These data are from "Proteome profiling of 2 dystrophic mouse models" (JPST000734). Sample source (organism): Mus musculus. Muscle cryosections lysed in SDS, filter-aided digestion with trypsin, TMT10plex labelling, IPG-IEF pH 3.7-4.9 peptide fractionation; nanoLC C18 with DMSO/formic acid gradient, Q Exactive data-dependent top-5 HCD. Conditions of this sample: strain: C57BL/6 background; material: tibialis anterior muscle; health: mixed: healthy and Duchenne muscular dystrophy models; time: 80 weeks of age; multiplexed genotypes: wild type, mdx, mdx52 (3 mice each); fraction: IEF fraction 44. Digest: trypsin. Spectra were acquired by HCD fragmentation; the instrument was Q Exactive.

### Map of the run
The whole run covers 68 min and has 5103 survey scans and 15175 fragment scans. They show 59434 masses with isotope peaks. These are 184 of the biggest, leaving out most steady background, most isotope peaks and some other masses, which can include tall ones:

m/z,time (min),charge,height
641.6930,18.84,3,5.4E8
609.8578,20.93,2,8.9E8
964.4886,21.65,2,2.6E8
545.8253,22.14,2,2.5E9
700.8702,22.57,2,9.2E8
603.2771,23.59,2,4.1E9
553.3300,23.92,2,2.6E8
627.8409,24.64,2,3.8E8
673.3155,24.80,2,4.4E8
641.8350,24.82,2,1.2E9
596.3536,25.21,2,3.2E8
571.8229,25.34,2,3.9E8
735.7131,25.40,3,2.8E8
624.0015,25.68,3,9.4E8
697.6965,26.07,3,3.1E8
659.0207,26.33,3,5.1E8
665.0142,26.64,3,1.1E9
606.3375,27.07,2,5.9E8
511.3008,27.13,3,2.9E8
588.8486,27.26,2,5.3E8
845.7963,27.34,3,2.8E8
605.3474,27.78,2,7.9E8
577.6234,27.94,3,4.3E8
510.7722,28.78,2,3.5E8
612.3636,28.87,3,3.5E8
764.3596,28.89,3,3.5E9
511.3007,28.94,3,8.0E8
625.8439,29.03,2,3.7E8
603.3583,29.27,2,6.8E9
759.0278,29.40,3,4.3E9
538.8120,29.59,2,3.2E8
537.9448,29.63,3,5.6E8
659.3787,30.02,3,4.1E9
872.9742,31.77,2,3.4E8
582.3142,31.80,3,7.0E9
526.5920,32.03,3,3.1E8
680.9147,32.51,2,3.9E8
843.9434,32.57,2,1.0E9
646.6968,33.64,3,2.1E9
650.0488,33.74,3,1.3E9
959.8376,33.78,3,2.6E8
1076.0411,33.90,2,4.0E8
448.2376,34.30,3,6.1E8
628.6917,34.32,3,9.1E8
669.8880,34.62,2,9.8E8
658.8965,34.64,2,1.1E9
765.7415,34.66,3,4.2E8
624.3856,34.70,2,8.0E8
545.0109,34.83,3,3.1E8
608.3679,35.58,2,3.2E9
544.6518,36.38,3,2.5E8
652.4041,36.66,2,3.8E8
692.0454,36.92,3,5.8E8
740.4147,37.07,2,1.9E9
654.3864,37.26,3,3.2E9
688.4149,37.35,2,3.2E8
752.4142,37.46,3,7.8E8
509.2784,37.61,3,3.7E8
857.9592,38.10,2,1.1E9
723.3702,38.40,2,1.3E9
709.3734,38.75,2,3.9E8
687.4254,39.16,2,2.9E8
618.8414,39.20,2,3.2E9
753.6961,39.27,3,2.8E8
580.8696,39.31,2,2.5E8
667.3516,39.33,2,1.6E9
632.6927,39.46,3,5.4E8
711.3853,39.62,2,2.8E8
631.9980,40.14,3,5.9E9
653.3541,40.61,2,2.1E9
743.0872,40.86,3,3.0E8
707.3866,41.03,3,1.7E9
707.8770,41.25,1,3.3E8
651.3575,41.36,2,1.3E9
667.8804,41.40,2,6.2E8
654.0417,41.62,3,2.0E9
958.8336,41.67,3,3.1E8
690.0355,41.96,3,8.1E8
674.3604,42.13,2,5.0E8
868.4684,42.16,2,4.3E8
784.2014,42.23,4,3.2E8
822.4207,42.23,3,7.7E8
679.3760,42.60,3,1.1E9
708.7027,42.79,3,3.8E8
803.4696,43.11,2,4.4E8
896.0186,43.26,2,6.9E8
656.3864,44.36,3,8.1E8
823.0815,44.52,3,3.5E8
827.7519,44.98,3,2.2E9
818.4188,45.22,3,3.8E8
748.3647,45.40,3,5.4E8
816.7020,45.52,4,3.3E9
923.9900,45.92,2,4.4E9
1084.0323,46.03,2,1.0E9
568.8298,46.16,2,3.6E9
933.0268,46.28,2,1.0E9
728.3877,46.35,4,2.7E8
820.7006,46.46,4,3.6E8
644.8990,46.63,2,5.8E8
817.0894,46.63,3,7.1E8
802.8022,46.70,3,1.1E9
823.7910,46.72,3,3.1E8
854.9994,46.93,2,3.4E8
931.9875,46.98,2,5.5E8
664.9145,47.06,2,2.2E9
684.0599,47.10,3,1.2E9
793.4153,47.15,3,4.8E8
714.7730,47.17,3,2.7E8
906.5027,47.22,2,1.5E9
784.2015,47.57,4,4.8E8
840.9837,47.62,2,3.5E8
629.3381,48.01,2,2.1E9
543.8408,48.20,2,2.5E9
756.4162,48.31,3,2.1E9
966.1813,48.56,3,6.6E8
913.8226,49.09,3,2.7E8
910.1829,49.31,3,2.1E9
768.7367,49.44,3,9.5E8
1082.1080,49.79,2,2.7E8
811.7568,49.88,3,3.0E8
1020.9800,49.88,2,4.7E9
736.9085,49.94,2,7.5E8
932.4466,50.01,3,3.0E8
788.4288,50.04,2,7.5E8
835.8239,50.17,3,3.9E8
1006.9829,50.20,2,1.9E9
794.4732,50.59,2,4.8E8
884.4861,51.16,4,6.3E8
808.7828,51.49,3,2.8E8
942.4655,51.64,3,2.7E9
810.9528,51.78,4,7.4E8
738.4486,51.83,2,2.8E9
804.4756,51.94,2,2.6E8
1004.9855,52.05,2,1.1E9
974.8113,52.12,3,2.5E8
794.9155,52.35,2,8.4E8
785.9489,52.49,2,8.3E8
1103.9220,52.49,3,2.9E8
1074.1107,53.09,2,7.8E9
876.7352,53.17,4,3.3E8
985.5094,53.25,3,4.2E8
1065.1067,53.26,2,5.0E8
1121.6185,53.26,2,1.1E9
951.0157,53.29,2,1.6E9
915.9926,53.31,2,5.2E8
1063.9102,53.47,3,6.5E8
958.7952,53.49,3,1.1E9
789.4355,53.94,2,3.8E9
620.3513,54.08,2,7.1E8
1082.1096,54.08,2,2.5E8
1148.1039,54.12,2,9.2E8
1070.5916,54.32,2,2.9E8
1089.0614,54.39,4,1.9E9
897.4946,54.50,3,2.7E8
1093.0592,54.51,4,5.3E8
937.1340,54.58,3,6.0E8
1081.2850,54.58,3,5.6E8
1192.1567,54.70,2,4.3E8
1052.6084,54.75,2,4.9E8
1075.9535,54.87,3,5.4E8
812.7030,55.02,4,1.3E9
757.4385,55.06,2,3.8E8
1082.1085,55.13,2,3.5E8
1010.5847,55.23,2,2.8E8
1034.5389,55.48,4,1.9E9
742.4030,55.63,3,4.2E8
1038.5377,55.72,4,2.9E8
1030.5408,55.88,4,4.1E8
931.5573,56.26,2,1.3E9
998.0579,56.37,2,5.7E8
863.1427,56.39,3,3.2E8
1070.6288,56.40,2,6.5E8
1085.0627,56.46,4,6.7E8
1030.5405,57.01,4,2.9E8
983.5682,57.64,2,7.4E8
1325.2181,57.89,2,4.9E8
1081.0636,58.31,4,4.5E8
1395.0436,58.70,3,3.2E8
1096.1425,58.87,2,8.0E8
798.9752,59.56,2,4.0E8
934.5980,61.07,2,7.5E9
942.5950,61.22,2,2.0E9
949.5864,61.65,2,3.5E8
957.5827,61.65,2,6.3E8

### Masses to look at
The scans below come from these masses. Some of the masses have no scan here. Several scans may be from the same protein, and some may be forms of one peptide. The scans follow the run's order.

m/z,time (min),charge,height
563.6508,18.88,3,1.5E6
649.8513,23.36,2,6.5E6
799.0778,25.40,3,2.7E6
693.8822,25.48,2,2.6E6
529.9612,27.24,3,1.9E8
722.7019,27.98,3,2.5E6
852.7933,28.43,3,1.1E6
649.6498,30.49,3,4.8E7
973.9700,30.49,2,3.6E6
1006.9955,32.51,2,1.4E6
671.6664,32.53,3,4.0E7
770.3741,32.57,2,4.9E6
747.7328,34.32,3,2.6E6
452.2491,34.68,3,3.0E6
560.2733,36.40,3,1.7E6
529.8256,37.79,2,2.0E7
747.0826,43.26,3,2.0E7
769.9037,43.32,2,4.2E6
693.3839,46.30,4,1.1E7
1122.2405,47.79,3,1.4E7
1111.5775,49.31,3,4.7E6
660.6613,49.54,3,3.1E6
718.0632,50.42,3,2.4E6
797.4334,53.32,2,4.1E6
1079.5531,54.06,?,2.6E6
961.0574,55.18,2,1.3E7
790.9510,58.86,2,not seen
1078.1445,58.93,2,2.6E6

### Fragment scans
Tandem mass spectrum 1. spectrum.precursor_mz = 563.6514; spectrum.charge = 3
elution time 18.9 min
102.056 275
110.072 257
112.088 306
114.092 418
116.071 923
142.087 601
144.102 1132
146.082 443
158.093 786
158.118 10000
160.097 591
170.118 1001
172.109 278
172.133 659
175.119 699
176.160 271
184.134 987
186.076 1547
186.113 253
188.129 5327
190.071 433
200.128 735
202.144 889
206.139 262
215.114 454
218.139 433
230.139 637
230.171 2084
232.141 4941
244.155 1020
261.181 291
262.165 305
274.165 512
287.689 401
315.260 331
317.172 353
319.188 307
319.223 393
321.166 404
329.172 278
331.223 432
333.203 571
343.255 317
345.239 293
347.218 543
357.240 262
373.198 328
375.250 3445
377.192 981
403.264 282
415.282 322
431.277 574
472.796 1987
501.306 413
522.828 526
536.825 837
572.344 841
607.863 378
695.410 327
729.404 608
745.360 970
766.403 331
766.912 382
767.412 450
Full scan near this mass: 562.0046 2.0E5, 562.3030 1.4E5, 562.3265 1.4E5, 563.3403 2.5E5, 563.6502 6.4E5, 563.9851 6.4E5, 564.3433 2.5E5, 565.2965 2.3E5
Peptide: [TMT6plex]-IK[TMT6plex]EDGAAAQDGR
Probability: 0.99
Protein: Synaptojanin-2-binding protein (Synj2bp, Q9D6K5)
Ion assignments: immonium E at 102.056 | immonium R-NH3 at 112.088 | y(1)-NH3 at 158.093 | y(1) at 175.119 | y(2)-NH3 at 215.114 | whole tag at 230.171 | y(2) at 232.141 | a(1) at 315.260 | b(1) at 343.255 | b(3)²⁺ at 415.282 | b(4)²⁺ at 472.796 | b(5)²⁺ at 501.306 | b(6)²⁺ at 536.825 | b(7)²⁺ at 572.344 | b(8)²⁺ at 607.863 | b(10)²⁺ at 729.404 | y(8) at 745.360

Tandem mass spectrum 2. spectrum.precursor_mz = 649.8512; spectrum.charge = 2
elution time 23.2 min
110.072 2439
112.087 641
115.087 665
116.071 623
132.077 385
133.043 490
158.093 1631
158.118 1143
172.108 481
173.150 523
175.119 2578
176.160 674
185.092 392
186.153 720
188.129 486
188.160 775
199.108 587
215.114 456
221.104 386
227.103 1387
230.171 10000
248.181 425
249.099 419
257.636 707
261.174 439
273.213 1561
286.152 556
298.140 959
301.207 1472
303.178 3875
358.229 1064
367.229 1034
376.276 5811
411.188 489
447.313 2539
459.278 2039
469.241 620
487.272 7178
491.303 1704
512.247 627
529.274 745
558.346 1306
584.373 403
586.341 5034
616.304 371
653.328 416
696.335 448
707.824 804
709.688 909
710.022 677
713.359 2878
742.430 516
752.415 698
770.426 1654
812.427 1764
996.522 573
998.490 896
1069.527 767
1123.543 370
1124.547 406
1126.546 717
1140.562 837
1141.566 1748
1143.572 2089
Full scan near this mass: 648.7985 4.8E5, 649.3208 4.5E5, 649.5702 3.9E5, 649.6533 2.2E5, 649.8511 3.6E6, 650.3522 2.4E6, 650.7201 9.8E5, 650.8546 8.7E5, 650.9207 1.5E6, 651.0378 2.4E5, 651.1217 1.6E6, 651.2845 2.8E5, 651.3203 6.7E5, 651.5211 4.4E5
Peptide: [TMT6plex]-AGEVPSPEAGR
Probability: 0.99
Protein: Mitochondrial fission process protein 1 (Mtfp1, Q9CRB8)
Ion assignments: immonium R-NH3 at 112.087 | y(1)-NH3 at 158.093 | y(1) at 175.119 | int PS at 185.092 | int PE-CO at 199.108 | y(2)-NH3 at 215.114 | int PE at 227.103 | whole tag at 230.171 | a(1) at 273.213 | y(3)-NH3 at 286.152 | int PEA at 298.140 | b(1) at 301.207 | y(3) at 303.178 | b(2) at 358.229 | int PSPE at 411.188 | a(3) at 459.278 | b(3) at 487.272 | y(5)-NH3 at 512.247 | y(5) at 529.274 | a(4) at 558.346 | b(4) at 586.341 | y(6) at 616.304 | y(7)-NH3 at 696.335 | y(7) at 713.359 | a(6) at 742.430 | b(6)-H2O at 752.415 | b(6) at 770.426 | y(8) at 812.427 | b(8) at 996.522 | y(10) at 998.490

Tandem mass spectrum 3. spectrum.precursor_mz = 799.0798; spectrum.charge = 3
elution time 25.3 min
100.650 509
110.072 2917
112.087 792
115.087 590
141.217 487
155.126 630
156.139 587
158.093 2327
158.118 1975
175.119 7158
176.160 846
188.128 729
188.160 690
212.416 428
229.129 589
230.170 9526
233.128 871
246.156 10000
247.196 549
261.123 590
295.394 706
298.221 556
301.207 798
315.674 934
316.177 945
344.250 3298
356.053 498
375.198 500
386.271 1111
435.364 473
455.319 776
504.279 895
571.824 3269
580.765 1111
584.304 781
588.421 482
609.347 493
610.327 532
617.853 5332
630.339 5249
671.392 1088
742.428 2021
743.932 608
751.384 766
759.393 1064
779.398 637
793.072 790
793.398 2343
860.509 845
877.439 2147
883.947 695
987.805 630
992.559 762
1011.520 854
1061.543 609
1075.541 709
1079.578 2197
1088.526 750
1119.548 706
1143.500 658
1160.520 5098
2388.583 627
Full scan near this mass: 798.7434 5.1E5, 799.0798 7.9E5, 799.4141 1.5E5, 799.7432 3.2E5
Peptide: [TMT6plex]-REDC[Carbamidomethyl]SPADK[TMT6plex]PYIEEAR via the M+1 peak
Probability: 0.90
Protein: Carboxymethylenebutenolidase homolog (Cmbl, Q8R1G2)
Ion assignments: immonium R-NH3 at 112.087 | y(1)-NH3 at 158.093 | y(1) at 175.119 | y(2)-NH3 at 229.129 | whole tag at 230.170 | int PY-CO at 233.128 | y(2) at 246.156 | int PY at 261.123 | b(3)²⁺ at 315.674 | b(3)²⁺ iso1 at 316.177 | y(3) at 375.198 | b(1) at 386.271 | int K[TMT6plex]P at 455.319 | b(8)²⁺ at 580.765 | y(8)²⁺ at 617.853 | b(3) at 630.339 | b(9)²⁺ at 759.393 | prec-NH3³⁺ at 793.072 | y(7) at 877.439 | b(8)-NH3 at 1143.500 | b(8) at 1160.520

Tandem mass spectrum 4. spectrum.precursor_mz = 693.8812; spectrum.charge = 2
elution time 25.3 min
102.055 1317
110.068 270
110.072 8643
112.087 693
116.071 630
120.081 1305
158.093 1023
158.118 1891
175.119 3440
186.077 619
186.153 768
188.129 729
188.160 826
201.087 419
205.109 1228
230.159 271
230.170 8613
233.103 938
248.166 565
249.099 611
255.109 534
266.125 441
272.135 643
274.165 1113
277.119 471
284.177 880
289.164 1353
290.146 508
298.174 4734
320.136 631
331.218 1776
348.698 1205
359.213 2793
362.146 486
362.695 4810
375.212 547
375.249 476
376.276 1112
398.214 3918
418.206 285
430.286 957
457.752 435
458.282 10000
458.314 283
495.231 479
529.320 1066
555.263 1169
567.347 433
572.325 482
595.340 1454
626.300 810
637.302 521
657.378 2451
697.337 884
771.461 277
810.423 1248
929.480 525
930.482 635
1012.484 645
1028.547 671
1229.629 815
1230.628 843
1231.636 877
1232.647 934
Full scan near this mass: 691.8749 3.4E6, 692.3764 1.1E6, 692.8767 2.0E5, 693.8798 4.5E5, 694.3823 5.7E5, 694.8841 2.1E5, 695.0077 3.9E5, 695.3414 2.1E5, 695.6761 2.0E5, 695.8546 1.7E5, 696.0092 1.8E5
Peptide: [TMT6plex]-EVAQLQAENR
Probability: 0.99
Protein: Threonine--tRNA ligase 2, cytoplasmic (Tars3, Q8BLY2)
Ion assignments: immonium E at 102.055 | immonium R-NH3 at 112.087 | y(1)-NH3 at 158.093 | y(1) at 175.119 | whole tag at 230.170 | y(2)-NH3 at 272.135 | y(2) at 289.164 | a(1) at 331.218 | b(1) at 359.213 | y(3) at 418.206 | a(2) at 430.286 | b(2) at 458.282 | b(3) at 529.320 | b(4) at 657.378 | y(8) at 929.480 | y(9) at 1028.547

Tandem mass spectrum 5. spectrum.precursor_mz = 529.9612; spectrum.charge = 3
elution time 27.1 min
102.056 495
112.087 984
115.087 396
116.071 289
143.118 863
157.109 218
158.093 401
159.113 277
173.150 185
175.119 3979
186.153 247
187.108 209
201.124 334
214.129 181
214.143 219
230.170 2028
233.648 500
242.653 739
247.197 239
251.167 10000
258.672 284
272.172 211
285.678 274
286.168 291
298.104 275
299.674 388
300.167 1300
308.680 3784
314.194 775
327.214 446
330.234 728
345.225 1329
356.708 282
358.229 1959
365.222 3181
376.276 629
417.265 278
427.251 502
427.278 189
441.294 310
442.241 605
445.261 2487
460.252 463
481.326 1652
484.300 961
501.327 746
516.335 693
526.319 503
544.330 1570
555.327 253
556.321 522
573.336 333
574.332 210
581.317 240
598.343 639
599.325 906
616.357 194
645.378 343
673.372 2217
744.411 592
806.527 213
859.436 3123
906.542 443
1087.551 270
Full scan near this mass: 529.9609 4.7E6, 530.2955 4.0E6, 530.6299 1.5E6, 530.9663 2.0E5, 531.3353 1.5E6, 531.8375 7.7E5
Peptide: no confident match

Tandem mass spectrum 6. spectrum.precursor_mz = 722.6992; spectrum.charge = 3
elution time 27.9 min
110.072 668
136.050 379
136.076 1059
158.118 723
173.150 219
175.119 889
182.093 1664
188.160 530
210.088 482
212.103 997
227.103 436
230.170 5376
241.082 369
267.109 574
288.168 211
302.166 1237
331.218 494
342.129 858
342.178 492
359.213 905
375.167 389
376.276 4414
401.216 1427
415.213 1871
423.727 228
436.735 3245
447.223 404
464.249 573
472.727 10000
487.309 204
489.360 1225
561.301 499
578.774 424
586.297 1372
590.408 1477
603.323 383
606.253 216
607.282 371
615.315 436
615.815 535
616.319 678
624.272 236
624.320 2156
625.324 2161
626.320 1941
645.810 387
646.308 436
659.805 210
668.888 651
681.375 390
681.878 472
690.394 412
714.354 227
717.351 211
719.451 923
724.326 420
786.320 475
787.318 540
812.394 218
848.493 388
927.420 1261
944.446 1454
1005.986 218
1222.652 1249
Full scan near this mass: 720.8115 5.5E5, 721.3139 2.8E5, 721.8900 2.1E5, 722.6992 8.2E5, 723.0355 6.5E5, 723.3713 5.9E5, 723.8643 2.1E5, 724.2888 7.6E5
Peptide: [TMT6plex]-GC[Carbamidomethyl]RPEDPNYEETIK[TMT6plex]
Probability: 0.90
Protein: TNF receptor-associated factor 6 (Traf6, P70196)
Ion assignments: immonium Y at 136.076 | int PN at 212.103 | int PE at 227.103 | whole tag at 230.170 | b(3)²⁺ at 302.166 | int PED at 342.129 | b(4)-NH3²⁺ at 342.178 | int PNY at 375.167 | y(1) at 376.276 | b(5)²⁺ at 415.213 | b(2) at 447.223 | b(6)²⁺ at 472.727 | y(2) at 489.360 | b(3)-NH3 at 586.297 | y(3) at 590.408 | b(3) at 603.323 | b(9)²⁺ at 659.805 | y(4) at 719.451 | b(10)²⁺ at 724.326 | b(5)-NH3 at 812.394 | y(5) at 848.493 | b(6)-NH3 at 927.420 | b(6) at 944.446 | y(8) at 1222.652

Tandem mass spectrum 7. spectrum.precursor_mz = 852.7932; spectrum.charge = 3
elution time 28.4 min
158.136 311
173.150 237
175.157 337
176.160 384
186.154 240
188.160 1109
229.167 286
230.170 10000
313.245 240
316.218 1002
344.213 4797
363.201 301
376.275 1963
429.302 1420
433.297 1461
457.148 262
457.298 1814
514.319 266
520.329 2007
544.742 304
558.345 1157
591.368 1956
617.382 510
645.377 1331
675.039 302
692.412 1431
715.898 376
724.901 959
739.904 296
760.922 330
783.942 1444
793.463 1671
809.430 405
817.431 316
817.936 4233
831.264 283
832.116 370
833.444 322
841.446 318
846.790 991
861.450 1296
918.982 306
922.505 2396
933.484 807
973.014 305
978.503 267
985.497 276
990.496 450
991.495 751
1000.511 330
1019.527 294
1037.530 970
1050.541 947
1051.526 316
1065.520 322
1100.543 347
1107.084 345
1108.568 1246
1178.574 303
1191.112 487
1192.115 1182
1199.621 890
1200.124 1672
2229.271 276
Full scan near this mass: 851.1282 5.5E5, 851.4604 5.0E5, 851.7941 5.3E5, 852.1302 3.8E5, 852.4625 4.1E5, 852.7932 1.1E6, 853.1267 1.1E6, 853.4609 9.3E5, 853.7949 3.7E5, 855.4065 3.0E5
Peptide: [TMT6plex]-NLTSSEETK[TMT6plex]ADETTASGK[TMT6plex]
Probability: 0.99
Protein: Homeobox protein cut-like 1 (Cux1, P53564)
Ion assignments: whole tag at 230.170 | a(1) at 316.218 | b(1) at 344.213 | y(1) at 376.275 | a(2) at 429.302 | y(2) at 433.297 | b(2) at 457.298 | y(3) at 520.329 | b(3) at 558.345 | y(4) at 591.368 | a(4) at 617.382 | b(4) at 645.377 | y(5) at 692.412 | b(9)-H2O²⁺ at 715.898 | b(9)²⁺ at 724.901 | y(11)²⁺ at 783.942 | y(6) at 793.463 | b(11)-NH3²⁺ at 809.430 | b(11)²⁺ at 817.936 | prec-H2O³⁺ at 846.790 | b(6) at 861.450 | y(7) at 922.505 | b(7) at 990.496 | y(15)-NH3²⁺ at 991.495 | y(8)-H2O at 1019.527 | y(8) at 1037.530 | y(16)²⁺ at 1050.541 | y(17)²⁺ at 1107.084 | y(9) at 1108.568

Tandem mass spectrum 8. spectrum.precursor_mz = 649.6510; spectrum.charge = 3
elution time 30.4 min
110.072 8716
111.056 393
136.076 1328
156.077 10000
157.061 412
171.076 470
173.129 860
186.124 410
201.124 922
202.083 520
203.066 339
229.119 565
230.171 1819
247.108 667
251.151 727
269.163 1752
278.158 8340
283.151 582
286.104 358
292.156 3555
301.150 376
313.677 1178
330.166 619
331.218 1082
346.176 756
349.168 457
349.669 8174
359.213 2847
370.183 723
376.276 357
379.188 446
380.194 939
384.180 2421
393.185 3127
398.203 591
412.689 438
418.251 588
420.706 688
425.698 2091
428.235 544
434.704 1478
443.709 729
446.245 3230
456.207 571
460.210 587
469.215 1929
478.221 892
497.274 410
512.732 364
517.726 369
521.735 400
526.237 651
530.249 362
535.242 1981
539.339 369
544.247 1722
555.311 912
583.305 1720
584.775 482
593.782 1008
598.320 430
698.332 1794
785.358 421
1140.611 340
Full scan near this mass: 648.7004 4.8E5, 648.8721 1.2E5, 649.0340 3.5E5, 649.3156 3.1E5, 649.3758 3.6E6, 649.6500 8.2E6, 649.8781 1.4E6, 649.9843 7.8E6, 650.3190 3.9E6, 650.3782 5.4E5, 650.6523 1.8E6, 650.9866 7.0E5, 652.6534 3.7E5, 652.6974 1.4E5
Peptide: [TMT6plex]-ESHDSTSNVYTVELH
Probability: 0.99
Protein: Myosin-binding protein C, fast-type (Mybpc2, Q5XKE0)
Ion assignments: immonium H at 110.072 | immonium Y at 136.076 | y(1) at 156.077 | int TV-CO at 173.129 | int TV at 201.124 | int SN at 202.083 | int DS at 203.066 | int VE at 229.119 | whole tag at 230.171 | y(2)-H2O at 251.151 | y(2) at 269.163 | b(3)-H2O²⁺ at 283.151 | b(3)²⁺ at 292.156 | int SNV at 301.150 | int TVE at 330.166 | a(1) at 331.218 | b(4)²⁺ at 349.669 | b(1) at 359.213 | y(3)-H2O at 380.194 | b(5)-H2O²⁺ at 384.180 | b(5)²⁺ at 393.185 | y(3) at 398.203 | a(2) at 418.251 | b(2)-H2O at 428.235 | b(6)-H2O²⁺ at 434.704 | b(6)²⁺ at 443.709 | b(2) at 446.245 | b(7)-H2O²⁺ at 478.221 | y(4) at 497.274 | y(14)³⁺ at 530.249 | b(8)-H2O²⁺ at 535.242 | b(8)²⁺ at 544.247 | a(3) at 555.311 | b(3) at 583.305 | b(9)-H2O²⁺ at 584.775 | b(9)²⁺ at 593.782 | y(5) at 598.320 | b(4) at 698.332 | b(5) at 785.358

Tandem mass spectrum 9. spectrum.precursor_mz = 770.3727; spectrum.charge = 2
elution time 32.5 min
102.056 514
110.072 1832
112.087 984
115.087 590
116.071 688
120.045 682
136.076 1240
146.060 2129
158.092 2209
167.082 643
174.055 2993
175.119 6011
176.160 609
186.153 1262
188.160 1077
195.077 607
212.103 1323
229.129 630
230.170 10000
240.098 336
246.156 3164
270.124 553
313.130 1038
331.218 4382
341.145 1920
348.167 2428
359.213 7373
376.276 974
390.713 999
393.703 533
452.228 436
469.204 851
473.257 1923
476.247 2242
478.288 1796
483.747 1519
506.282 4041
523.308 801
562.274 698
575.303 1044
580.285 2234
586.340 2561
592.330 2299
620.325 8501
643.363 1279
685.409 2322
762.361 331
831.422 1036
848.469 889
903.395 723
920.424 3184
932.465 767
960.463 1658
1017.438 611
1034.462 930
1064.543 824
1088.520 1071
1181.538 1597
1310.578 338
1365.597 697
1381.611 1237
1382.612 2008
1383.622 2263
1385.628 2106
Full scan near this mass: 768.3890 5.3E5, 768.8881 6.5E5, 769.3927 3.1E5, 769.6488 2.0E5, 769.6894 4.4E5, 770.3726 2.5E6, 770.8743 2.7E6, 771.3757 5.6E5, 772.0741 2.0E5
Peptide: [TMT6plex]-EFNPNEQSW[Trp->Kynurenin]R
Probability: 0.90
Protein: DnaJ homolog subfamily A member 4 (Dnaja4, Q9JMC3)
Ion assignments: immonium E at 102.056 | immonium R-NH3 at 112.087 | y(1)-NH3 at 158.092 | y(1) at 175.119 | int NP at 212.103 | whole tag at 230.170 | a(1) at 331.218 | int PNE at 341.145 | y(2)-NH3 at 348.167 | b(1) at 359.213 | y(3) at 452.228 | int PNEQ at 469.204 | a(2) at 478.288 | b(2) at 506.282 | y(4)-H2O at 562.274 | y(4) at 580.285 | a(3) at 592.330 | b(3) at 620.325 | b(5) at 831.422 | y(7)-NH3 at 903.395 | y(7) at 920.424 | a(6) at 932.465 | b(6) at 960.463 | y(8)-NH3 at 1017.438 | y(8) at 1034.462 | b(7) at 1088.520 | y(9) at 1181.538

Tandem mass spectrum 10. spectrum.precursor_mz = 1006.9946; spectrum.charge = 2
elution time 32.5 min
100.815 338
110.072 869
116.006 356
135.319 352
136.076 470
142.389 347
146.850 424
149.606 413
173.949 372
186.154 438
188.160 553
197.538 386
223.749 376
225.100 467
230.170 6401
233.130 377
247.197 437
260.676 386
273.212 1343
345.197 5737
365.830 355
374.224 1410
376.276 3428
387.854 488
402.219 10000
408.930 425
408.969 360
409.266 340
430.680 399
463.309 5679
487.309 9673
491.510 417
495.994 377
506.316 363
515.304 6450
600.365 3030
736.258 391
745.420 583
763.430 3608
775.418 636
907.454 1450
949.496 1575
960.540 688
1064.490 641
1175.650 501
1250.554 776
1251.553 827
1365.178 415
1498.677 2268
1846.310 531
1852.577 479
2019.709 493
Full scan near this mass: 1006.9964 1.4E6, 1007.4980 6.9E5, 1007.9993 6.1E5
Peptide: [TMT6plex]-DGLPYC[Carbamidomethyl]EADYHSK[TMT6plex]
Probability: 0.99
Protein: Actin-binding LIM protein 2 (Ablim2, Q8BL65)
Ion assignments: immonium H at 110.072 | immonium Y at 136.076 | int HS at 225.100 | whole tag at 230.170 | b(1) at 345.197 | a(2) at 374.224 | y(1) at 376.276 | b(2) at 402.219 | y(2) at 463.309 | a(3) at 487.309 | b(3) at 515.304 | y(3) at 600.365 | int PYC[Carbamidomethyl]EAD at 736.258 | y(4)-H2O at 745.420 | y(4) at 763.430 | b(5) at 775.418 | y(6) at 949.496 | b(7) at 1064.490 | b(9) at 1250.554 | b(9) iso1 at 1251.553 | y(10) at 1498.677

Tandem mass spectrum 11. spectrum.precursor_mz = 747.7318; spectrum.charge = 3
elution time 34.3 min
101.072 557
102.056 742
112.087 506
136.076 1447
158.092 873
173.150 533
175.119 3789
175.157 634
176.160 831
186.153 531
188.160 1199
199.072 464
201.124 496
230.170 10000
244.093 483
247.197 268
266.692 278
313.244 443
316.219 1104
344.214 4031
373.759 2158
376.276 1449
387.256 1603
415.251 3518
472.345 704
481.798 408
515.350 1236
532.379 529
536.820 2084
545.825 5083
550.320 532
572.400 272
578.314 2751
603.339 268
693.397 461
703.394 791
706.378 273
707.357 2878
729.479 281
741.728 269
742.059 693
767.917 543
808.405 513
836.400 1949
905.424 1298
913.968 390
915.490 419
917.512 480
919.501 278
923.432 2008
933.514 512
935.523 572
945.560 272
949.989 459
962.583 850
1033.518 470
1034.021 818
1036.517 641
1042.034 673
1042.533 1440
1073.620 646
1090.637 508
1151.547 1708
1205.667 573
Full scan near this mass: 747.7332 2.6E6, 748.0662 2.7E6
Peptide: [TMT6plex]-NAYEESLDQSETLK[TMT6plex]R
Probability: 0.75
Alternatives: something unlisted (0.25)
Ion assignments: immonium Q at 101.072 | immonium E at 102.056 | immonium R-NH3 at 112.087 | immonium Y at 136.076 | y(1)-NH3 at 158.092 | y(1) at 175.119 | int SL at 201.124 | whole tag at 230.170 | int DQ at 244.093 | y(2)²⁺ at 266.692 | a(1) at 316.219 | b(1) at 344.214 | y(4)²⁺ at 373.759 | a(2) at 387.256 | b(2) at 415.251 | y(6)²⁺ at 481.798 | y(2)-NH3 at 515.350 | y(2) at 532.379 | y(7)-H2O²⁺ at 536.820 | y(7)²⁺ at 545.825 | a(3) at 550.320 | int TLK[TMT6plex] at 572.400 | b(3) at 578.314 | y(8)²⁺ at 603.339 | y(10)²⁺ at 703.394 | b(4) at 707.357 | y(4)-NH3 at 729.479 | prec-H2O³⁺ at 741.728 | prec-NH3³⁺ at 742.059 | y(11)²⁺ at 767.917 | a(5) at 808.405 | b(5) at 836.400 | b(6)-H2O at 905.424 | y(13)²⁺ at 913.968 | b(6) at 923.432 | y(6)-NH3 at 945.560 | y(6) at 962.583 | b(7) at 1036.517 | y(7)-NH3 at 1073.620 | y(7) at 1090.637 | b(8) at 1151.547 | y(8) at 1205.667

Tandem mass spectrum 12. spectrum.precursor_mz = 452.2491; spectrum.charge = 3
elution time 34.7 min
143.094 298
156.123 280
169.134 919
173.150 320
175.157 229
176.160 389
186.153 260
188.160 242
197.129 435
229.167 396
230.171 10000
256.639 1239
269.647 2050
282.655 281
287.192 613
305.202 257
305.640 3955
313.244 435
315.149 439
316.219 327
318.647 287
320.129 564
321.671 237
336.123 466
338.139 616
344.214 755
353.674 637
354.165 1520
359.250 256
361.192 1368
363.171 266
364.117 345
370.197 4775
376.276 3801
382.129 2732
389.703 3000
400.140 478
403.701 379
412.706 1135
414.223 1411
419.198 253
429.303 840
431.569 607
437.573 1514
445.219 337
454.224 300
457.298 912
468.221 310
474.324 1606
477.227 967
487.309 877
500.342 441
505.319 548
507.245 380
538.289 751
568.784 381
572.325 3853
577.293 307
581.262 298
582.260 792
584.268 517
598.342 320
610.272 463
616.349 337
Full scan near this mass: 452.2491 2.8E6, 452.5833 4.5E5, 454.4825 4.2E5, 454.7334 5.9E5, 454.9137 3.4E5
Peptide: [TMT6plex]-GTLDPVEK[TMT6plex] with a calcium ion in place of two protons (+37.947 Da); the site is not settled
Probability: 0.90
Protein: Heat shock cognate 71 kDa protein (Hspa8, P63017)
Ion assignments: whole tag at 230.171 | b(1) at 287.192 | y(3)²⁺ at 321.671 | y(1)-NH3 at 359.250 | y(4)-H2O²⁺ at 361.192 | y(4)²⁺ at 370.197 | y(1) at 376.276 | y(5)-NH3²⁺ at 419.198 | b(4)-H2O at 598.342 | b(4) at 616.349

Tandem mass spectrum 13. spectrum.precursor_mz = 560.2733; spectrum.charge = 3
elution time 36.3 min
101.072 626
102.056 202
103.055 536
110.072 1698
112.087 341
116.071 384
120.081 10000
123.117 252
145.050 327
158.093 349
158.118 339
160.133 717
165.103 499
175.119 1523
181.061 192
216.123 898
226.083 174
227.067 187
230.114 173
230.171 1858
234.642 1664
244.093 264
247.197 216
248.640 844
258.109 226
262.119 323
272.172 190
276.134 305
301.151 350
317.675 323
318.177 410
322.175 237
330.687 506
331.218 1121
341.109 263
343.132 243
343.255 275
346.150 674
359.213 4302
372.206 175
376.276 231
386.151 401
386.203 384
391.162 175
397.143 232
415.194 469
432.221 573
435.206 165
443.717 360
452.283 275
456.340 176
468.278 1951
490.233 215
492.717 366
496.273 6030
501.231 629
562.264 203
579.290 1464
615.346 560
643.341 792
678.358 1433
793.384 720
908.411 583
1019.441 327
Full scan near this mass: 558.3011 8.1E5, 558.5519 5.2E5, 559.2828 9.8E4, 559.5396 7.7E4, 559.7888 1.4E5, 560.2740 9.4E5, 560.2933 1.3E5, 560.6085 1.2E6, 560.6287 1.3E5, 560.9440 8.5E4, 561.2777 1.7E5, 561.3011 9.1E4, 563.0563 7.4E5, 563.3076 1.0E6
Peptide: [TMT6plex]-EHFQDDVFNE[Methyl]R
Probability: 0.90
Protein: Nicotinamide phosphoribosyltransferase (Nampt, Q99KQ4)
Ion assignments: immonium Q at 101.072 | immonium E at 102.056 | immonium H at 110.072 | immonium R-NH3 at 112.087 | immonium F at 120.081 | y(1)-NH3 at 158.093 | y(1) at 175.119 | int NE[Methyl]-CO at 230.114 | whole tag at 230.171 | int QD at 244.093 | b(2)²⁺ at 248.640 | int NE[Methyl] at 258.109 | int FN at 262.119 | int FQ at 276.134 | y(2)-NH3 at 301.151 | y(2) at 318.177 | b(3)²⁺ at 322.175 | a(1) at 331.218 | b(1) at 359.213 | b(4)²⁺ at 386.203 | int FQD at 391.162 | y(3)-NH3 at 415.194 | y(3) at 432.221 | b(5)-NH3²⁺ at 435.206 | b(5)²⁺ at 443.717 | a(2) at 468.278 | b(6)-NH3²⁺ at 492.717 | b(2) at 496.273 | b(6)²⁺ at 501.231 | y(4)-NH3 at 562.264 | y(4) at 579.290 | a(3) at 615.346 | b(3) at 643.341 | y(5) at 678.358 | y(6) at 793.384 | y(7) at 908.411 | y(8)-NH3 at 1019.441

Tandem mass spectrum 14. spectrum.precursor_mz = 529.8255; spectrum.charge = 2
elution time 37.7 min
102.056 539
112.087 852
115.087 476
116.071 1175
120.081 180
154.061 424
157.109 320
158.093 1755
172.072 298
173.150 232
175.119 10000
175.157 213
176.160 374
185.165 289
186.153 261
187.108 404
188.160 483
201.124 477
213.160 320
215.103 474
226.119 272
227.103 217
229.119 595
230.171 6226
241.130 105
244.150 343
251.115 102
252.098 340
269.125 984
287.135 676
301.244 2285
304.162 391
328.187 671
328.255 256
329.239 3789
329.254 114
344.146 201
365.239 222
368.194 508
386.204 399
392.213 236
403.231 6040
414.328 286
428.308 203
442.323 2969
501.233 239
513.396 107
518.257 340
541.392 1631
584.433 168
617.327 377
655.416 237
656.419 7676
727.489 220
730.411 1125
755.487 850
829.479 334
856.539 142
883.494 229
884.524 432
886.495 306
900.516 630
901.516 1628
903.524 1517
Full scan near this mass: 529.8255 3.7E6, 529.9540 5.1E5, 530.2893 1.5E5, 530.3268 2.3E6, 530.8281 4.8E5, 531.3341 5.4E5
Peptide: [TMT6plex]-VLVDVER
Probability: 0.99
Protein: U1 small nuclear ribonucleoprotein 70 kDa (Snrnp70, Q62376)
Ion assignments: immonium E at 102.056 | immonium R-NH3 at 112.087 | y(1)-H2O at 157.109 | y(1)-NH3 at 158.093 | y(1) at 175.119 | int LV-CO at 185.165 | int VD-CO at 187.108 | int VE-CO at 201.124 | int LV at 213.160 | int VD at 215.103 | int VE at 229.119 | whole tag at 230.171 | y(2)-NH3 at 287.135 | a(1) at 301.244 | y(2) at 304.162 | int LVD at 328.187 | b(1) at 329.239 | int DVE at 344.146 | y(3)-NH3 at 386.204 | y(3) at 403.231 | a(2) at 414.328 | b(2) at 442.323 | y(4)-NH3 at 501.233 | a(3) at 513.396 | y(4) at 518.257 | b(3) at 541.392 | y(5) at 617.327 | b(4) at 656.419 | a(5) at 727.489 | y(6) at 730.411 | b(5) at 755.487 | a(6) at 856.539 | b(6) at 884.524

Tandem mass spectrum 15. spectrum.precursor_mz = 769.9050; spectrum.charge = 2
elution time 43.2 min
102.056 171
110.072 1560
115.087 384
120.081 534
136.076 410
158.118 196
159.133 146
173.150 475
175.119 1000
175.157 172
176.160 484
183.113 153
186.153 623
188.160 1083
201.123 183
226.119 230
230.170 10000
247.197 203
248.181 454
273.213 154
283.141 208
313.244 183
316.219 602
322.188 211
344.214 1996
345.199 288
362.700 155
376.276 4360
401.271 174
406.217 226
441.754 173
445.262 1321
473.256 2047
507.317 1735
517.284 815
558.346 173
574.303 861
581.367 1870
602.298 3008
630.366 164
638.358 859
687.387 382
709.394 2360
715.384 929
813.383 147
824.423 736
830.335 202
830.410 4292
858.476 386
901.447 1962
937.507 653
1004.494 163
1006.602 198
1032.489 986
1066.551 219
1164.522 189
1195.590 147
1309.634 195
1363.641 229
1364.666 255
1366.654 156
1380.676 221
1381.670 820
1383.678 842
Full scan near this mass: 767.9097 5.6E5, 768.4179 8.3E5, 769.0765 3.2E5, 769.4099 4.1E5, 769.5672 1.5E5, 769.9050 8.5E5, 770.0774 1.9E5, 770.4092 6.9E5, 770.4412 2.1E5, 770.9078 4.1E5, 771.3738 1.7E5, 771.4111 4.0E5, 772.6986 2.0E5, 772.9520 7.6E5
Peptide: [TMT6plex]-NEELDAMMK[TMT6plex]
Probability: 0.99
Protein: Myosin regulatory light chain 11 (Myl11, P97457)
Ion assignments: immonium E at 102.056 | whole tag at 230.170 | a(1) at 316.219 | b(1) at 344.214 | y(1) at 376.276 | a(2) at 445.262 | b(2) at 473.256 | y(2) at 507.317 | a(3) at 574.303 | b(3) at 602.298 | y(3) at 638.358 | a(4) at 687.387 | y(4) at 709.394 | b(4) at 715.384 | b(5)-NH3 at 813.383 | y(5) at 824.423 | b(5) at 830.410 | b(6) at 901.447 | y(6) at 937.507 | a(7) at 1004.494 | b(7) at 1032.489 | y(7) at 1066.551 | y(8) at 1195.590

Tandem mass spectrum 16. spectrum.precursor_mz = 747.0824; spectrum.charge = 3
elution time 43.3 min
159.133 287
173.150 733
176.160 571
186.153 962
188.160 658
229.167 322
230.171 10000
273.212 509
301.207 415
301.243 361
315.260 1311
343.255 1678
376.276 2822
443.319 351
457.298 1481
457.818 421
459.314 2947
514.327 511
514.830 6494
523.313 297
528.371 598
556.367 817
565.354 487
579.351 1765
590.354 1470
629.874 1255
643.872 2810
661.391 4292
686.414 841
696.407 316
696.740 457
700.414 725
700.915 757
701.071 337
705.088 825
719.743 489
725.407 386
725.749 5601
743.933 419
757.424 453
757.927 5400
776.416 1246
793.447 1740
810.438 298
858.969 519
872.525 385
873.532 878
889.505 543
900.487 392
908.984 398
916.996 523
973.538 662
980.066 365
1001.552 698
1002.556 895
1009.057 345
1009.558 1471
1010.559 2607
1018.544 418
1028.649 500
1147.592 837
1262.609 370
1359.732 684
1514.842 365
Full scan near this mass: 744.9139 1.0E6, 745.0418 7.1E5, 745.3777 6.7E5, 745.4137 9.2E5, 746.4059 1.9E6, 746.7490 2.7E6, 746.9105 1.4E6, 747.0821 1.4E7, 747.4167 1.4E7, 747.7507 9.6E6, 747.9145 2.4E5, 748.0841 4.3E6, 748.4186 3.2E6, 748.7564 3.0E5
Peptide: [TMT6plex]-LNVK[TMT6plex]N[Deamidated]EELDAMM[Oxidation]K[TMT6plex]
Probability: 0.98
Protein: Myosin regulatory light chain 11 (Myl11, P97457)
Ion assignments: whole tag at 230.171 | a(1) at 315.260 | b(1) at 343.255 | y(1) at 376.276 | b(2) at 457.298 | y(2)-CH4SO at 459.314 | b(5)²⁺ at 514.830 | y(2) at 523.313 | a(3) at 528.371 | b(3) at 556.367 | b(6)²⁺ at 579.351 | y(3)-CH4SO at 590.354 | b(7)²⁺ at 643.872 | y(4)-CH4SO at 661.391 | b(8)²⁺ at 700.414 | b(8)²⁺ iso1 at 700.915 | prec-CH4SO³⁺ at 725.749 | b(9)²⁺ at 757.927 | y(5)-CH4SO at 776.416 | b(10)²⁺ at 793.447 | b(11)²⁺ at 858.969 | y(6)-CH4SO at 889.505 | y(7)-CH4SO at 1018.544 | b(5) at 1028.649 | y(8)-CH4SO at 1147.592 | y(9)-CH4SO at 1262.609 | b(9) at 1514.842

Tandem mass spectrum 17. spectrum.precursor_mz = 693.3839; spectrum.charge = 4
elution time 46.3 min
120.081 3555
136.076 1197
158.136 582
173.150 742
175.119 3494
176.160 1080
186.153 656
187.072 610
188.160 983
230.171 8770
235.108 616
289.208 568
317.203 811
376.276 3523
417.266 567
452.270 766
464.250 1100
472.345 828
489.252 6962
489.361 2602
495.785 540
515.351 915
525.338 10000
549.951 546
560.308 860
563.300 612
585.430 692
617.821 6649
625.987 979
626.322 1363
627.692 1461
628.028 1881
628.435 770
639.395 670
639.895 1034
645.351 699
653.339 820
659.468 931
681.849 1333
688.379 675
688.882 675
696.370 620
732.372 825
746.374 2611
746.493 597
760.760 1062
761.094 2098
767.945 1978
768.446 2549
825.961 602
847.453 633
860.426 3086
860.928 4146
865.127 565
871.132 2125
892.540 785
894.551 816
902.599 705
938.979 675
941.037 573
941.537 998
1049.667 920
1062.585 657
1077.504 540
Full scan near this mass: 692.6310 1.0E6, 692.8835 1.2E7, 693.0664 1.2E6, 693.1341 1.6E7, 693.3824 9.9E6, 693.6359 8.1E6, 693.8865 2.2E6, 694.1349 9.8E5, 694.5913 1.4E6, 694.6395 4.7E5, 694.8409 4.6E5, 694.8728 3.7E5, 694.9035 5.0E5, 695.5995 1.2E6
Peptide: [TMT6plex]-RSGDGK[TMT6plex]SEDAGELDFSGLLK[TMT6plex] via the M+2 peak
Probability: 0.80
Alternatives: something unlisted (0.20)
Protein: Myosin-binding protein C, fast-type (Mybpc2, Q5XKE0), if the peptide is right
Ion assignments: immonium F at 120.081 | whole tag at 230.171 | y(1) at 376.276 | b(9)³⁺ at 464.250 | y(2) at 489.361 | b(12)³⁺ at 549.951 | b(14)³⁺ at 625.987 | b(14)³⁺ iso1 at 626.322 | b(4) at 645.351 | y(4) at 659.468 | prec-H2O⁴⁺ at 688.379 | y(5) at 746.493 | y(16)²⁺ at 1062.585

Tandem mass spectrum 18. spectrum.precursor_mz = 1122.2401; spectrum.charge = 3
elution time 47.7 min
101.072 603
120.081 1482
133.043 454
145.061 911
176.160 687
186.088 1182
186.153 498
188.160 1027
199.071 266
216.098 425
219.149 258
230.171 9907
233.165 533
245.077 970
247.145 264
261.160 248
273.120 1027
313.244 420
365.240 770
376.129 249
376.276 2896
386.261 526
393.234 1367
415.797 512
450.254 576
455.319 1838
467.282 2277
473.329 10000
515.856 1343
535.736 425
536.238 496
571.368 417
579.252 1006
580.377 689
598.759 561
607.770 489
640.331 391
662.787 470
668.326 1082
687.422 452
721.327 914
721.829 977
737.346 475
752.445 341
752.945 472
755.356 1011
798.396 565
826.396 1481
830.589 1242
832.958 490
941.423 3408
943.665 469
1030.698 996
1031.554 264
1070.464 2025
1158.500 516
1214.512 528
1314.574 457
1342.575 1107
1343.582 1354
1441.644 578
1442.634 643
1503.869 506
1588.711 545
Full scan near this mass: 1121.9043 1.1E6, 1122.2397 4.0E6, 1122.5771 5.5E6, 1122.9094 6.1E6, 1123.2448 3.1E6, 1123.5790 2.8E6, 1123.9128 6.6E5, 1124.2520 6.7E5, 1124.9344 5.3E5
Peptide: [TMT6plex]-YGW[Dioxidation]SADESGQVFIC[Carbamidomethyl]SQEESIK[TMT6plex]PK[TMT6plex]
Probability: 0.90
Protein: Eukaryotic translation initiation factor 3 subunit K (Eif3k, Q9DBZ5)
Ion assignments: immonium Q at 101.072 | immonium F at 120.081 | immonium C(cam) at 133.043 | int SG at 145.061 | int GQ at 186.088 | int SQ at 216.098 | int VF-CO at 219.149 | whole tag at 230.171 | int FI-CO at 233.165 | int DE at 245.077 | int VF at 247.145 | int FI at 261.160 | int SGQ at 273.120 | a(1) at 365.240 | int C[Carbamidomethyl]SQ at 376.129 | y(1) at 376.276 | b(1) at 393.234 | y(3)²⁺ at 415.797 | b(2) at 450.254 | y(2)-H2O at 455.319 | y(2) at 473.329 | y(5)²⁺ at 515.856 | y(6)-H2O²⁺ at 571.368 | y(6)²⁺ at 580.377 | a(3) at 640.331 | b(3) at 668.326 | int ESIK[TMT6plex] at 687.422 | b(4)-H2O at 737.346 | y(9)²⁺ at 752.445 | y(9)²⁺ iso1 at 752.945 | b(4) at 755.356 | a(5) at 798.396 | b(5) at 826.396 | y(3) at 830.589 | b(6) at 941.423 | y(4) at 943.665 | y(5) at 1030.698 | b(7) at 1070.464 | b(9) at 1214.512 | a(10) at 1314.574 | b(10) at 1342.575 | b(10) iso1 at 1343.582 | b(11) at 1441.644 | y(9) at 1503.869 | b(12) at 1588.711

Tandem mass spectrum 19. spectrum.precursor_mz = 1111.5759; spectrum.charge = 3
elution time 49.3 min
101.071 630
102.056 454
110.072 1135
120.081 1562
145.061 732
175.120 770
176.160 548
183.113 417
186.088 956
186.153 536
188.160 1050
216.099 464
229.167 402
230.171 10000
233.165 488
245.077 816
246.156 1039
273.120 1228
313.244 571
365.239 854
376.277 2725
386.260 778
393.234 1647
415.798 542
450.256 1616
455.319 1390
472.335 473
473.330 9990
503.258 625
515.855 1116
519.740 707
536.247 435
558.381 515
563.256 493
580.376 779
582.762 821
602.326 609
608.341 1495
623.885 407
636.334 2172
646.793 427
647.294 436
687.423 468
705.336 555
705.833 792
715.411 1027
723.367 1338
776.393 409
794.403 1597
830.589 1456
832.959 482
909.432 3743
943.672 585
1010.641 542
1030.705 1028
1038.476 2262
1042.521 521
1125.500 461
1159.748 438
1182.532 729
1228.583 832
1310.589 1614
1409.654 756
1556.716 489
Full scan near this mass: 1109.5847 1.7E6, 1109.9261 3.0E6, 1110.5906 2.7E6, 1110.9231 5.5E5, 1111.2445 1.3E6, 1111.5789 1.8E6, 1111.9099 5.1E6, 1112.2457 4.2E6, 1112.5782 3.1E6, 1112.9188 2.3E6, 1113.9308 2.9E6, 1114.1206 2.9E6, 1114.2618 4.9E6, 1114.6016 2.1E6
Relative to scan 18, the neutral mass is about 31.99 Da lighter. The peaks in common include scan 18's y(1), y(2), y(3), y(3)²⁺, y(4), y(5), y(5)²⁺ and y(6)²⁺. Shifted by that mass: scan 18's b(3) to 636.334, b(4) to 723.367, b(5) to 794.403, b(6) to 909.432, b(7) to 1038.476.
Peptide: [TMT6plex]-YGWSADESGQVFIC[Carbamidomethyl]SQEESIK[TMT6plex]PK[TMT6plex]
Probability: 0.99
Protein: Eukaryotic translation initiation factor 3 subunit K (Eif3k, Q9DBZ5)
Ion assignments: immonium Q at 101.071 | immonium E at 102.056 | immonium F at 120.081 | int SG at 145.061 | int GQ at 186.088 | int SQ at 216.099 | whole tag at 230.171 | int DE at 245.077 | int SGQ at 273.120 | a(1) at 365.239 | y(1) at 376.277 | b(1) at 393.234 | y(3)²⁺ at 415.798 | b(2) at 450.256 | y(2)-H2O at 455.319 | y(4)²⁺ at 472.335 | y(2) at 473.330 | y(5)²⁺ at 515.855 | int SIK[TMT6plex] at 558.381 | y(6)²⁺ at 580.376 | a(3) at 608.341 | b(3) at 636.334 | int ESIK[TMT6plex] at 687.423 | b(4) at 723.367 | b(5)-H2O at 776.393 | b(5) at 794.403 | y(3) at 830.589 | b(6) at 909.432 | y(4) at 943.672 | y(5) at 1030.705 | b(7) at 1038.476 | b(8) at 1125.500 | y(6) at 1159.748 | b(9) at 1182.532 | b(10) at 1310.589 | b(11) at 1409.654 | b(12) at 1556.716

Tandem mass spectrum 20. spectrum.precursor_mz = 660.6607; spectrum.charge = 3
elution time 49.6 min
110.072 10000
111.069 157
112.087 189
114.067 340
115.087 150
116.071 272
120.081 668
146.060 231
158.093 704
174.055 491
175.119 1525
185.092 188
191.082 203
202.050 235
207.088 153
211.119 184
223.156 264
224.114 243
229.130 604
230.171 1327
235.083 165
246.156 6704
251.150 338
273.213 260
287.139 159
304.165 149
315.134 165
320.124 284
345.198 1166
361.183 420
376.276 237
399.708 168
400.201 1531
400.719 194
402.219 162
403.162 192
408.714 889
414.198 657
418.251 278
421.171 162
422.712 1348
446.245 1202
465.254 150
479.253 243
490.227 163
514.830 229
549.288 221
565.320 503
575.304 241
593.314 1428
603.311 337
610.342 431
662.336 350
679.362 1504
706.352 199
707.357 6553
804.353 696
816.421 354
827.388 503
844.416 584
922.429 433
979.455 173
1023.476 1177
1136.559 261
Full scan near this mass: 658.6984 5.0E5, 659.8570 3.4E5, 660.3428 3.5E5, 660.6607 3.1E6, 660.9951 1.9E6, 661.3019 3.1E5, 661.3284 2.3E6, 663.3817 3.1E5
Peptide: [TMT6plex]-DTFNHLTTW[Dioxidation]LEDAR
Probability: 0.90
Protein: Ras-related protein Rab-2A (Rab2a, P53994)
Ion assignments: immonium H at 110.072 | immonium R-NH3 at 112.087 | immonium F at 120.081 | y(1)-NH3 at 158.093 | y(1) at 175.119 | int HL-CO at 223.156 | y(2)-NH3 at 229.130 | whole tag at 230.171 | y(2) at 246.156 | int HL at 251.150 | int TW[Dioxidation] at 320.124 | b(1) at 345.198 | y(3) at 361.183 | int TTW[Dioxidation]-H2O at 403.162 | b(5)-NH3²⁺ at 414.198 | a(2) at 418.251 | int TTW[Dioxidation] at 421.171 | b(5)²⁺ at 422.712 | b(2) at 446.245 | b(6)²⁺ at 479.253 | y(4) at 490.227 | a(3) at 565.320 | b(3)-H2O at 575.304 | b(3) at 593.314 | y(5) at 603.311 | a(4) at 679.362 | b(4) at 707.357 | y(6)-NH3 at 804.353 | a(5) at 816.421 | b(5)-NH3 at 827.388 | b(5) at 844.416 | y(7) at 922.429 | y(8) at 1023.476 | y(9) at 1136.559

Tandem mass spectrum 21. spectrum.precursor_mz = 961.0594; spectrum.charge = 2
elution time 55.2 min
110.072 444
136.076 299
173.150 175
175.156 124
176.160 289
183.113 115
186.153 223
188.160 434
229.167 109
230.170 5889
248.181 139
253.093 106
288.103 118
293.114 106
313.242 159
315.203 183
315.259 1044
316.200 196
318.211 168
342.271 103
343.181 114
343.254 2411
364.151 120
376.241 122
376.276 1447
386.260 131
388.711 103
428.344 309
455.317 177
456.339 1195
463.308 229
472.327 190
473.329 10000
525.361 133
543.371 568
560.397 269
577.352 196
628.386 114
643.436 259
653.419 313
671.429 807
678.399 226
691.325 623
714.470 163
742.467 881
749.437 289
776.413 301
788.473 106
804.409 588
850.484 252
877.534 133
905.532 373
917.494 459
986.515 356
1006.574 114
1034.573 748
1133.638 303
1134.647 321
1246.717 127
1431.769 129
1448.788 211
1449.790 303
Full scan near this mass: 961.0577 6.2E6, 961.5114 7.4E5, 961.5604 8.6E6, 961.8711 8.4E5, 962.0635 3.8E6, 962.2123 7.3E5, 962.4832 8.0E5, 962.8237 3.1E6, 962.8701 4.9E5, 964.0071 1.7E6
Peptide: [TMT6plex]-LISQAYEVLSDPK[TMT6plex]
Probability: 0.99
Protein: DnaJ homolog subfamily A member 4 (Dnaja4, Q9JMC3)
Ion assignments: immonium Y at 136.076 | whole tag at 230.170 | int YE at 293.114 | a(1) at 315.259 | b(1) at 343.254 | int AYE at 364.151 | y(1) at 376.276 | a(2) at 428.344 | y(2)-H2O at 455.317 | b(2) at 456.339 | y(2) at 473.329 | b(3)-H2O at 525.361 | b(3) at 543.371 | a(4) at 643.436 | b(4)-H2O at 653.419 | b(4) at 671.429 | a(5) at 714.470 | b(5) at 742.467 | y(5) at 788.473 | a(6) at 877.534 | b(6) at 905.532 | a(7) at 1006.574 | b(7) at 1034.573 | b(8) at 1133.638 | b(8) iso1 at 1134.647 | b(9) at 1246.717 | b(11)-NH3 at 1431.769 | b(11) at 1448.788 | b(11) iso1 at 1449.790

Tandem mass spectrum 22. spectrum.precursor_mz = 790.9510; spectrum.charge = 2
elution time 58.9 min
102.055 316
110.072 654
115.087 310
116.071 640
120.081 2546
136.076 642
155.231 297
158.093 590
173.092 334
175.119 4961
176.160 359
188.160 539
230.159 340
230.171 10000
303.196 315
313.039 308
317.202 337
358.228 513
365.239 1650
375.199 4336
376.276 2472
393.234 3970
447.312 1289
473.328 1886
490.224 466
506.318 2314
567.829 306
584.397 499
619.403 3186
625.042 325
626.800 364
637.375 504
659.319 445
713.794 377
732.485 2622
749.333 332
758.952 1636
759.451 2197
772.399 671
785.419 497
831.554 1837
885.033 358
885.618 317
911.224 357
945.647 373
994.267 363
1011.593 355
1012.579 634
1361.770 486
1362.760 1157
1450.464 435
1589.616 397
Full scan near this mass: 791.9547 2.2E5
Peptide: [TMT6plex]-YLLLVLM[Oxidation]DAER
Probability: 0.99
Protein: Signal recognition particle subunit SRP68 (Srp68, Q8BMA6)
Ion assignments: immonium E at 102.055 | immonium Y at 136.076 | y(1)-NH3 at 158.093 | y(1) at 175.119 | whole tag at 230.171 | a(1) at 365.239 | y(3) at 375.199 | b(1) at 393.234 | y(4) at 490.224 | b(2) at 506.318 | b(3) at 619.403 | b(4) at 732.485 | prec-CH4SO²⁺ at 758.952 | prec-CH4SO²⁺ iso1 at 759.451 | y(7)-CH4SO at 785.419 | b(5) at 831.554

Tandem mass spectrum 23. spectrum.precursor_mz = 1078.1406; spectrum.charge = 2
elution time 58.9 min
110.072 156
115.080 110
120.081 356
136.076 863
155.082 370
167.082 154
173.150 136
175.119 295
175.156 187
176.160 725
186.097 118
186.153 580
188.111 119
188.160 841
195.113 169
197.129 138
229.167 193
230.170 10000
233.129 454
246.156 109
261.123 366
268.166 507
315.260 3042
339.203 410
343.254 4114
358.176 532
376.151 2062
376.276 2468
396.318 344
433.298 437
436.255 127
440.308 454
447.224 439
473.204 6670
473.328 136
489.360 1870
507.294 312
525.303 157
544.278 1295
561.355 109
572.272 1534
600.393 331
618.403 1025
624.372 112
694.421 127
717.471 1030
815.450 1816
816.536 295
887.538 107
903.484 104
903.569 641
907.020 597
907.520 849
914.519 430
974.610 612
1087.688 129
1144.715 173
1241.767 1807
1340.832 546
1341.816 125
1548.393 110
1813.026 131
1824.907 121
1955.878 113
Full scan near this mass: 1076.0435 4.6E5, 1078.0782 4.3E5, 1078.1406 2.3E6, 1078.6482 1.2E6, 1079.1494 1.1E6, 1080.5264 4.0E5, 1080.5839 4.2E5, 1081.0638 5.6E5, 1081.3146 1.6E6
Peptide: [TMT6plex]-LPPYDVPGIASVVELK[TMT6plex]
Probability: 0.99
Protein: Nuclear pore complex protein Nup160 (Nup160, Q9Z0W3)
Ion assignments: immonium Y at 136.076 | int PG at 155.082 | int PP at 195.113 | int VP at 197.129 | whole tag at 230.170 | int PY-CO at 233.129 | int PY at 261.123 | int PGI at 268.166 | a(1) at 315.260 | int PGIA at 339.203 | b(1) at 343.254 | int PPY at 358.176 | int PYD at 376.151 | y(1) at 376.276 | b(2) at 440.308 | int PPYD at 473.204 | y(2) at 489.360 | int PGIASV at 525.303 | int PPYDV at 572.272 | y(3)-H2O at 600.393 | y(3) at 618.403 | y(4) at 717.471 | b(5) at 815.450 | y(5) at 816.536 | y(6) at 903.569 | y(15)²⁺ at 907.020 | y(15)²⁺ iso1 at 907.520 | b(6) at 914.519 | y(7) at 974.610 | y(8) at 1087.688 | y(9) at 1144.715 | y(10) at 1241.767 | y(11) at 1340.832 | y(15) at 1813.026

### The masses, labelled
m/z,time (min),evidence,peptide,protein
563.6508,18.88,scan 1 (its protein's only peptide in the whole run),[TMT6plex]-IK[TMT6plex]EDGAAAQDGR,Synj2bp (rests on one peptide)
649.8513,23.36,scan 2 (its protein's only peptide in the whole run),[TMT6plex]-AGEVPSPEAGR,Mtfp1 (rests on one peptide)
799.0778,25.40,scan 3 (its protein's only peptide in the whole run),[TMT6plex]-REDC[Carbamidomethyl]SPADK[TMT6plex]PYIEEAR via the M+1 peak,Cmbl (rests on one peptide)
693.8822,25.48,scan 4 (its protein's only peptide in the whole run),[TMT6plex]-EVAQLQAENR,Tars3 (rests on one peptide)
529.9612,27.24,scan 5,unassigned,-
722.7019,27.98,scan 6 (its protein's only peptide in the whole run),[TMT6plex]-GC[Carbamidomethyl]RPEDPNYEETIK[TMT6plex],Traf6 (rests on one peptide)
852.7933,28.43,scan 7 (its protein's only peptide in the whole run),[TMT6plex]-NLTSSEETK[TMT6plex]ADETTASGK[TMT6plex],Cux1 (rests on one peptide)
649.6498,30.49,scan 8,[TMT6plex]-ESHDSTSNVYTVELH,Mybpc2
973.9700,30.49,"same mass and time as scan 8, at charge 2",[TMT6plex]-ESHDSTSNVYTVELH,Mybpc2
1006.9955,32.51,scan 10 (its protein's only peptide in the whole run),[TMT6plex]-DGLPYC[Carbamidomethyl]EADYHSK[TMT6plex],Ablim2 (rests on one peptide)
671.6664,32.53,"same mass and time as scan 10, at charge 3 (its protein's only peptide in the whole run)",[TMT6plex]-DGLPYC[Carbamidomethyl]EADYHSK[TMT6plex],Ablim2 (rests on one peptide)
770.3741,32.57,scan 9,[TMT6plex]-EFNPNEQSW[Trp->Kynurenin]R,Dnaja4
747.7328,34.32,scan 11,[TMT6plex]-NAYEESLDQSETLK[TMT6plex]R (uncertain),-
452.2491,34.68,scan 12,"[TMT6plex]-GTLDPVEK[TMT6plex] plus a calcium ion in place of two protons (+37.947 Da), site not determined",Hspa8
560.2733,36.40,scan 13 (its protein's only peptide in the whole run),[TMT6plex]-EHFQDDVFNE[Methyl]R,Nampt (rests on one peptide)
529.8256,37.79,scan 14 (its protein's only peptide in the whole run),[TMT6plex]-VLVDVER,Snrnp70 (rests on one peptide)
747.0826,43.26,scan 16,[TMT6plex]-LNVK[TMT6plex]N[Deamidated]EELDAMM[Oxidation]K[TMT6plex],Myl11
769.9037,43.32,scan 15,[TMT6plex]-NEELDAMMK[TMT6plex],Myl11
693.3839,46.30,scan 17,[TMT6plex]-RSGDGK[TMT6plex]SEDAGELDFSGLLK[TMT6plex] via the M+2 peak (uncertain),"Mybpc2, if the peptide is right"
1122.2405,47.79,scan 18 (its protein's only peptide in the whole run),[TMT6plex]-YGW[Dioxidation]SADESGQVFIC[Carbamidomethyl]SQEESIK[TMT6plex]PK[TMT6plex],Eif3k (rests on one peptide)
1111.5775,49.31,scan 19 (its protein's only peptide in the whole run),[TMT6plex]-YGWSADESGQVFIC[Carbamidomethyl]SQEESIK[TMT6plex]PK[TMT6plex],Eif3k (rests on one peptide)
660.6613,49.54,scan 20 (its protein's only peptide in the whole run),[TMT6plex]-DTFNHLTTW[Dioxidation]LEDAR,Rab2a (rests on one peptide)
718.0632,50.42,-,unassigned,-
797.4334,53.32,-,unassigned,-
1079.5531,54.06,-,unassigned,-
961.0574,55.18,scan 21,[TMT6plex]-LISQAYEVLSDPK[TMT6plex],Dnaja4
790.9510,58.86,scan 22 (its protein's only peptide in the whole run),[TMT6plex]-YLLLVLM[Oxidation]DAER,Srp68 (rests on one peptide)
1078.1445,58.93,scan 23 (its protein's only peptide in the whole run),[TMT6plex]-LPPYDVPGIASVVELK[TMT6plex],Nup160 (rests on one peptide)

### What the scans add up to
- Scans 9 and 21: 2 peptides of DnaJ homolog subfamily A member 4 (Dnaja4, Q9JMC3). These scans cover residues 47-59 and 366-375 of its 397 residues.
- Scans 15 and 16: 2 peptides of Myosin regulatory light chain 11 (Myl11, P97457). These scans cover residues 60-72 of its 169 residues.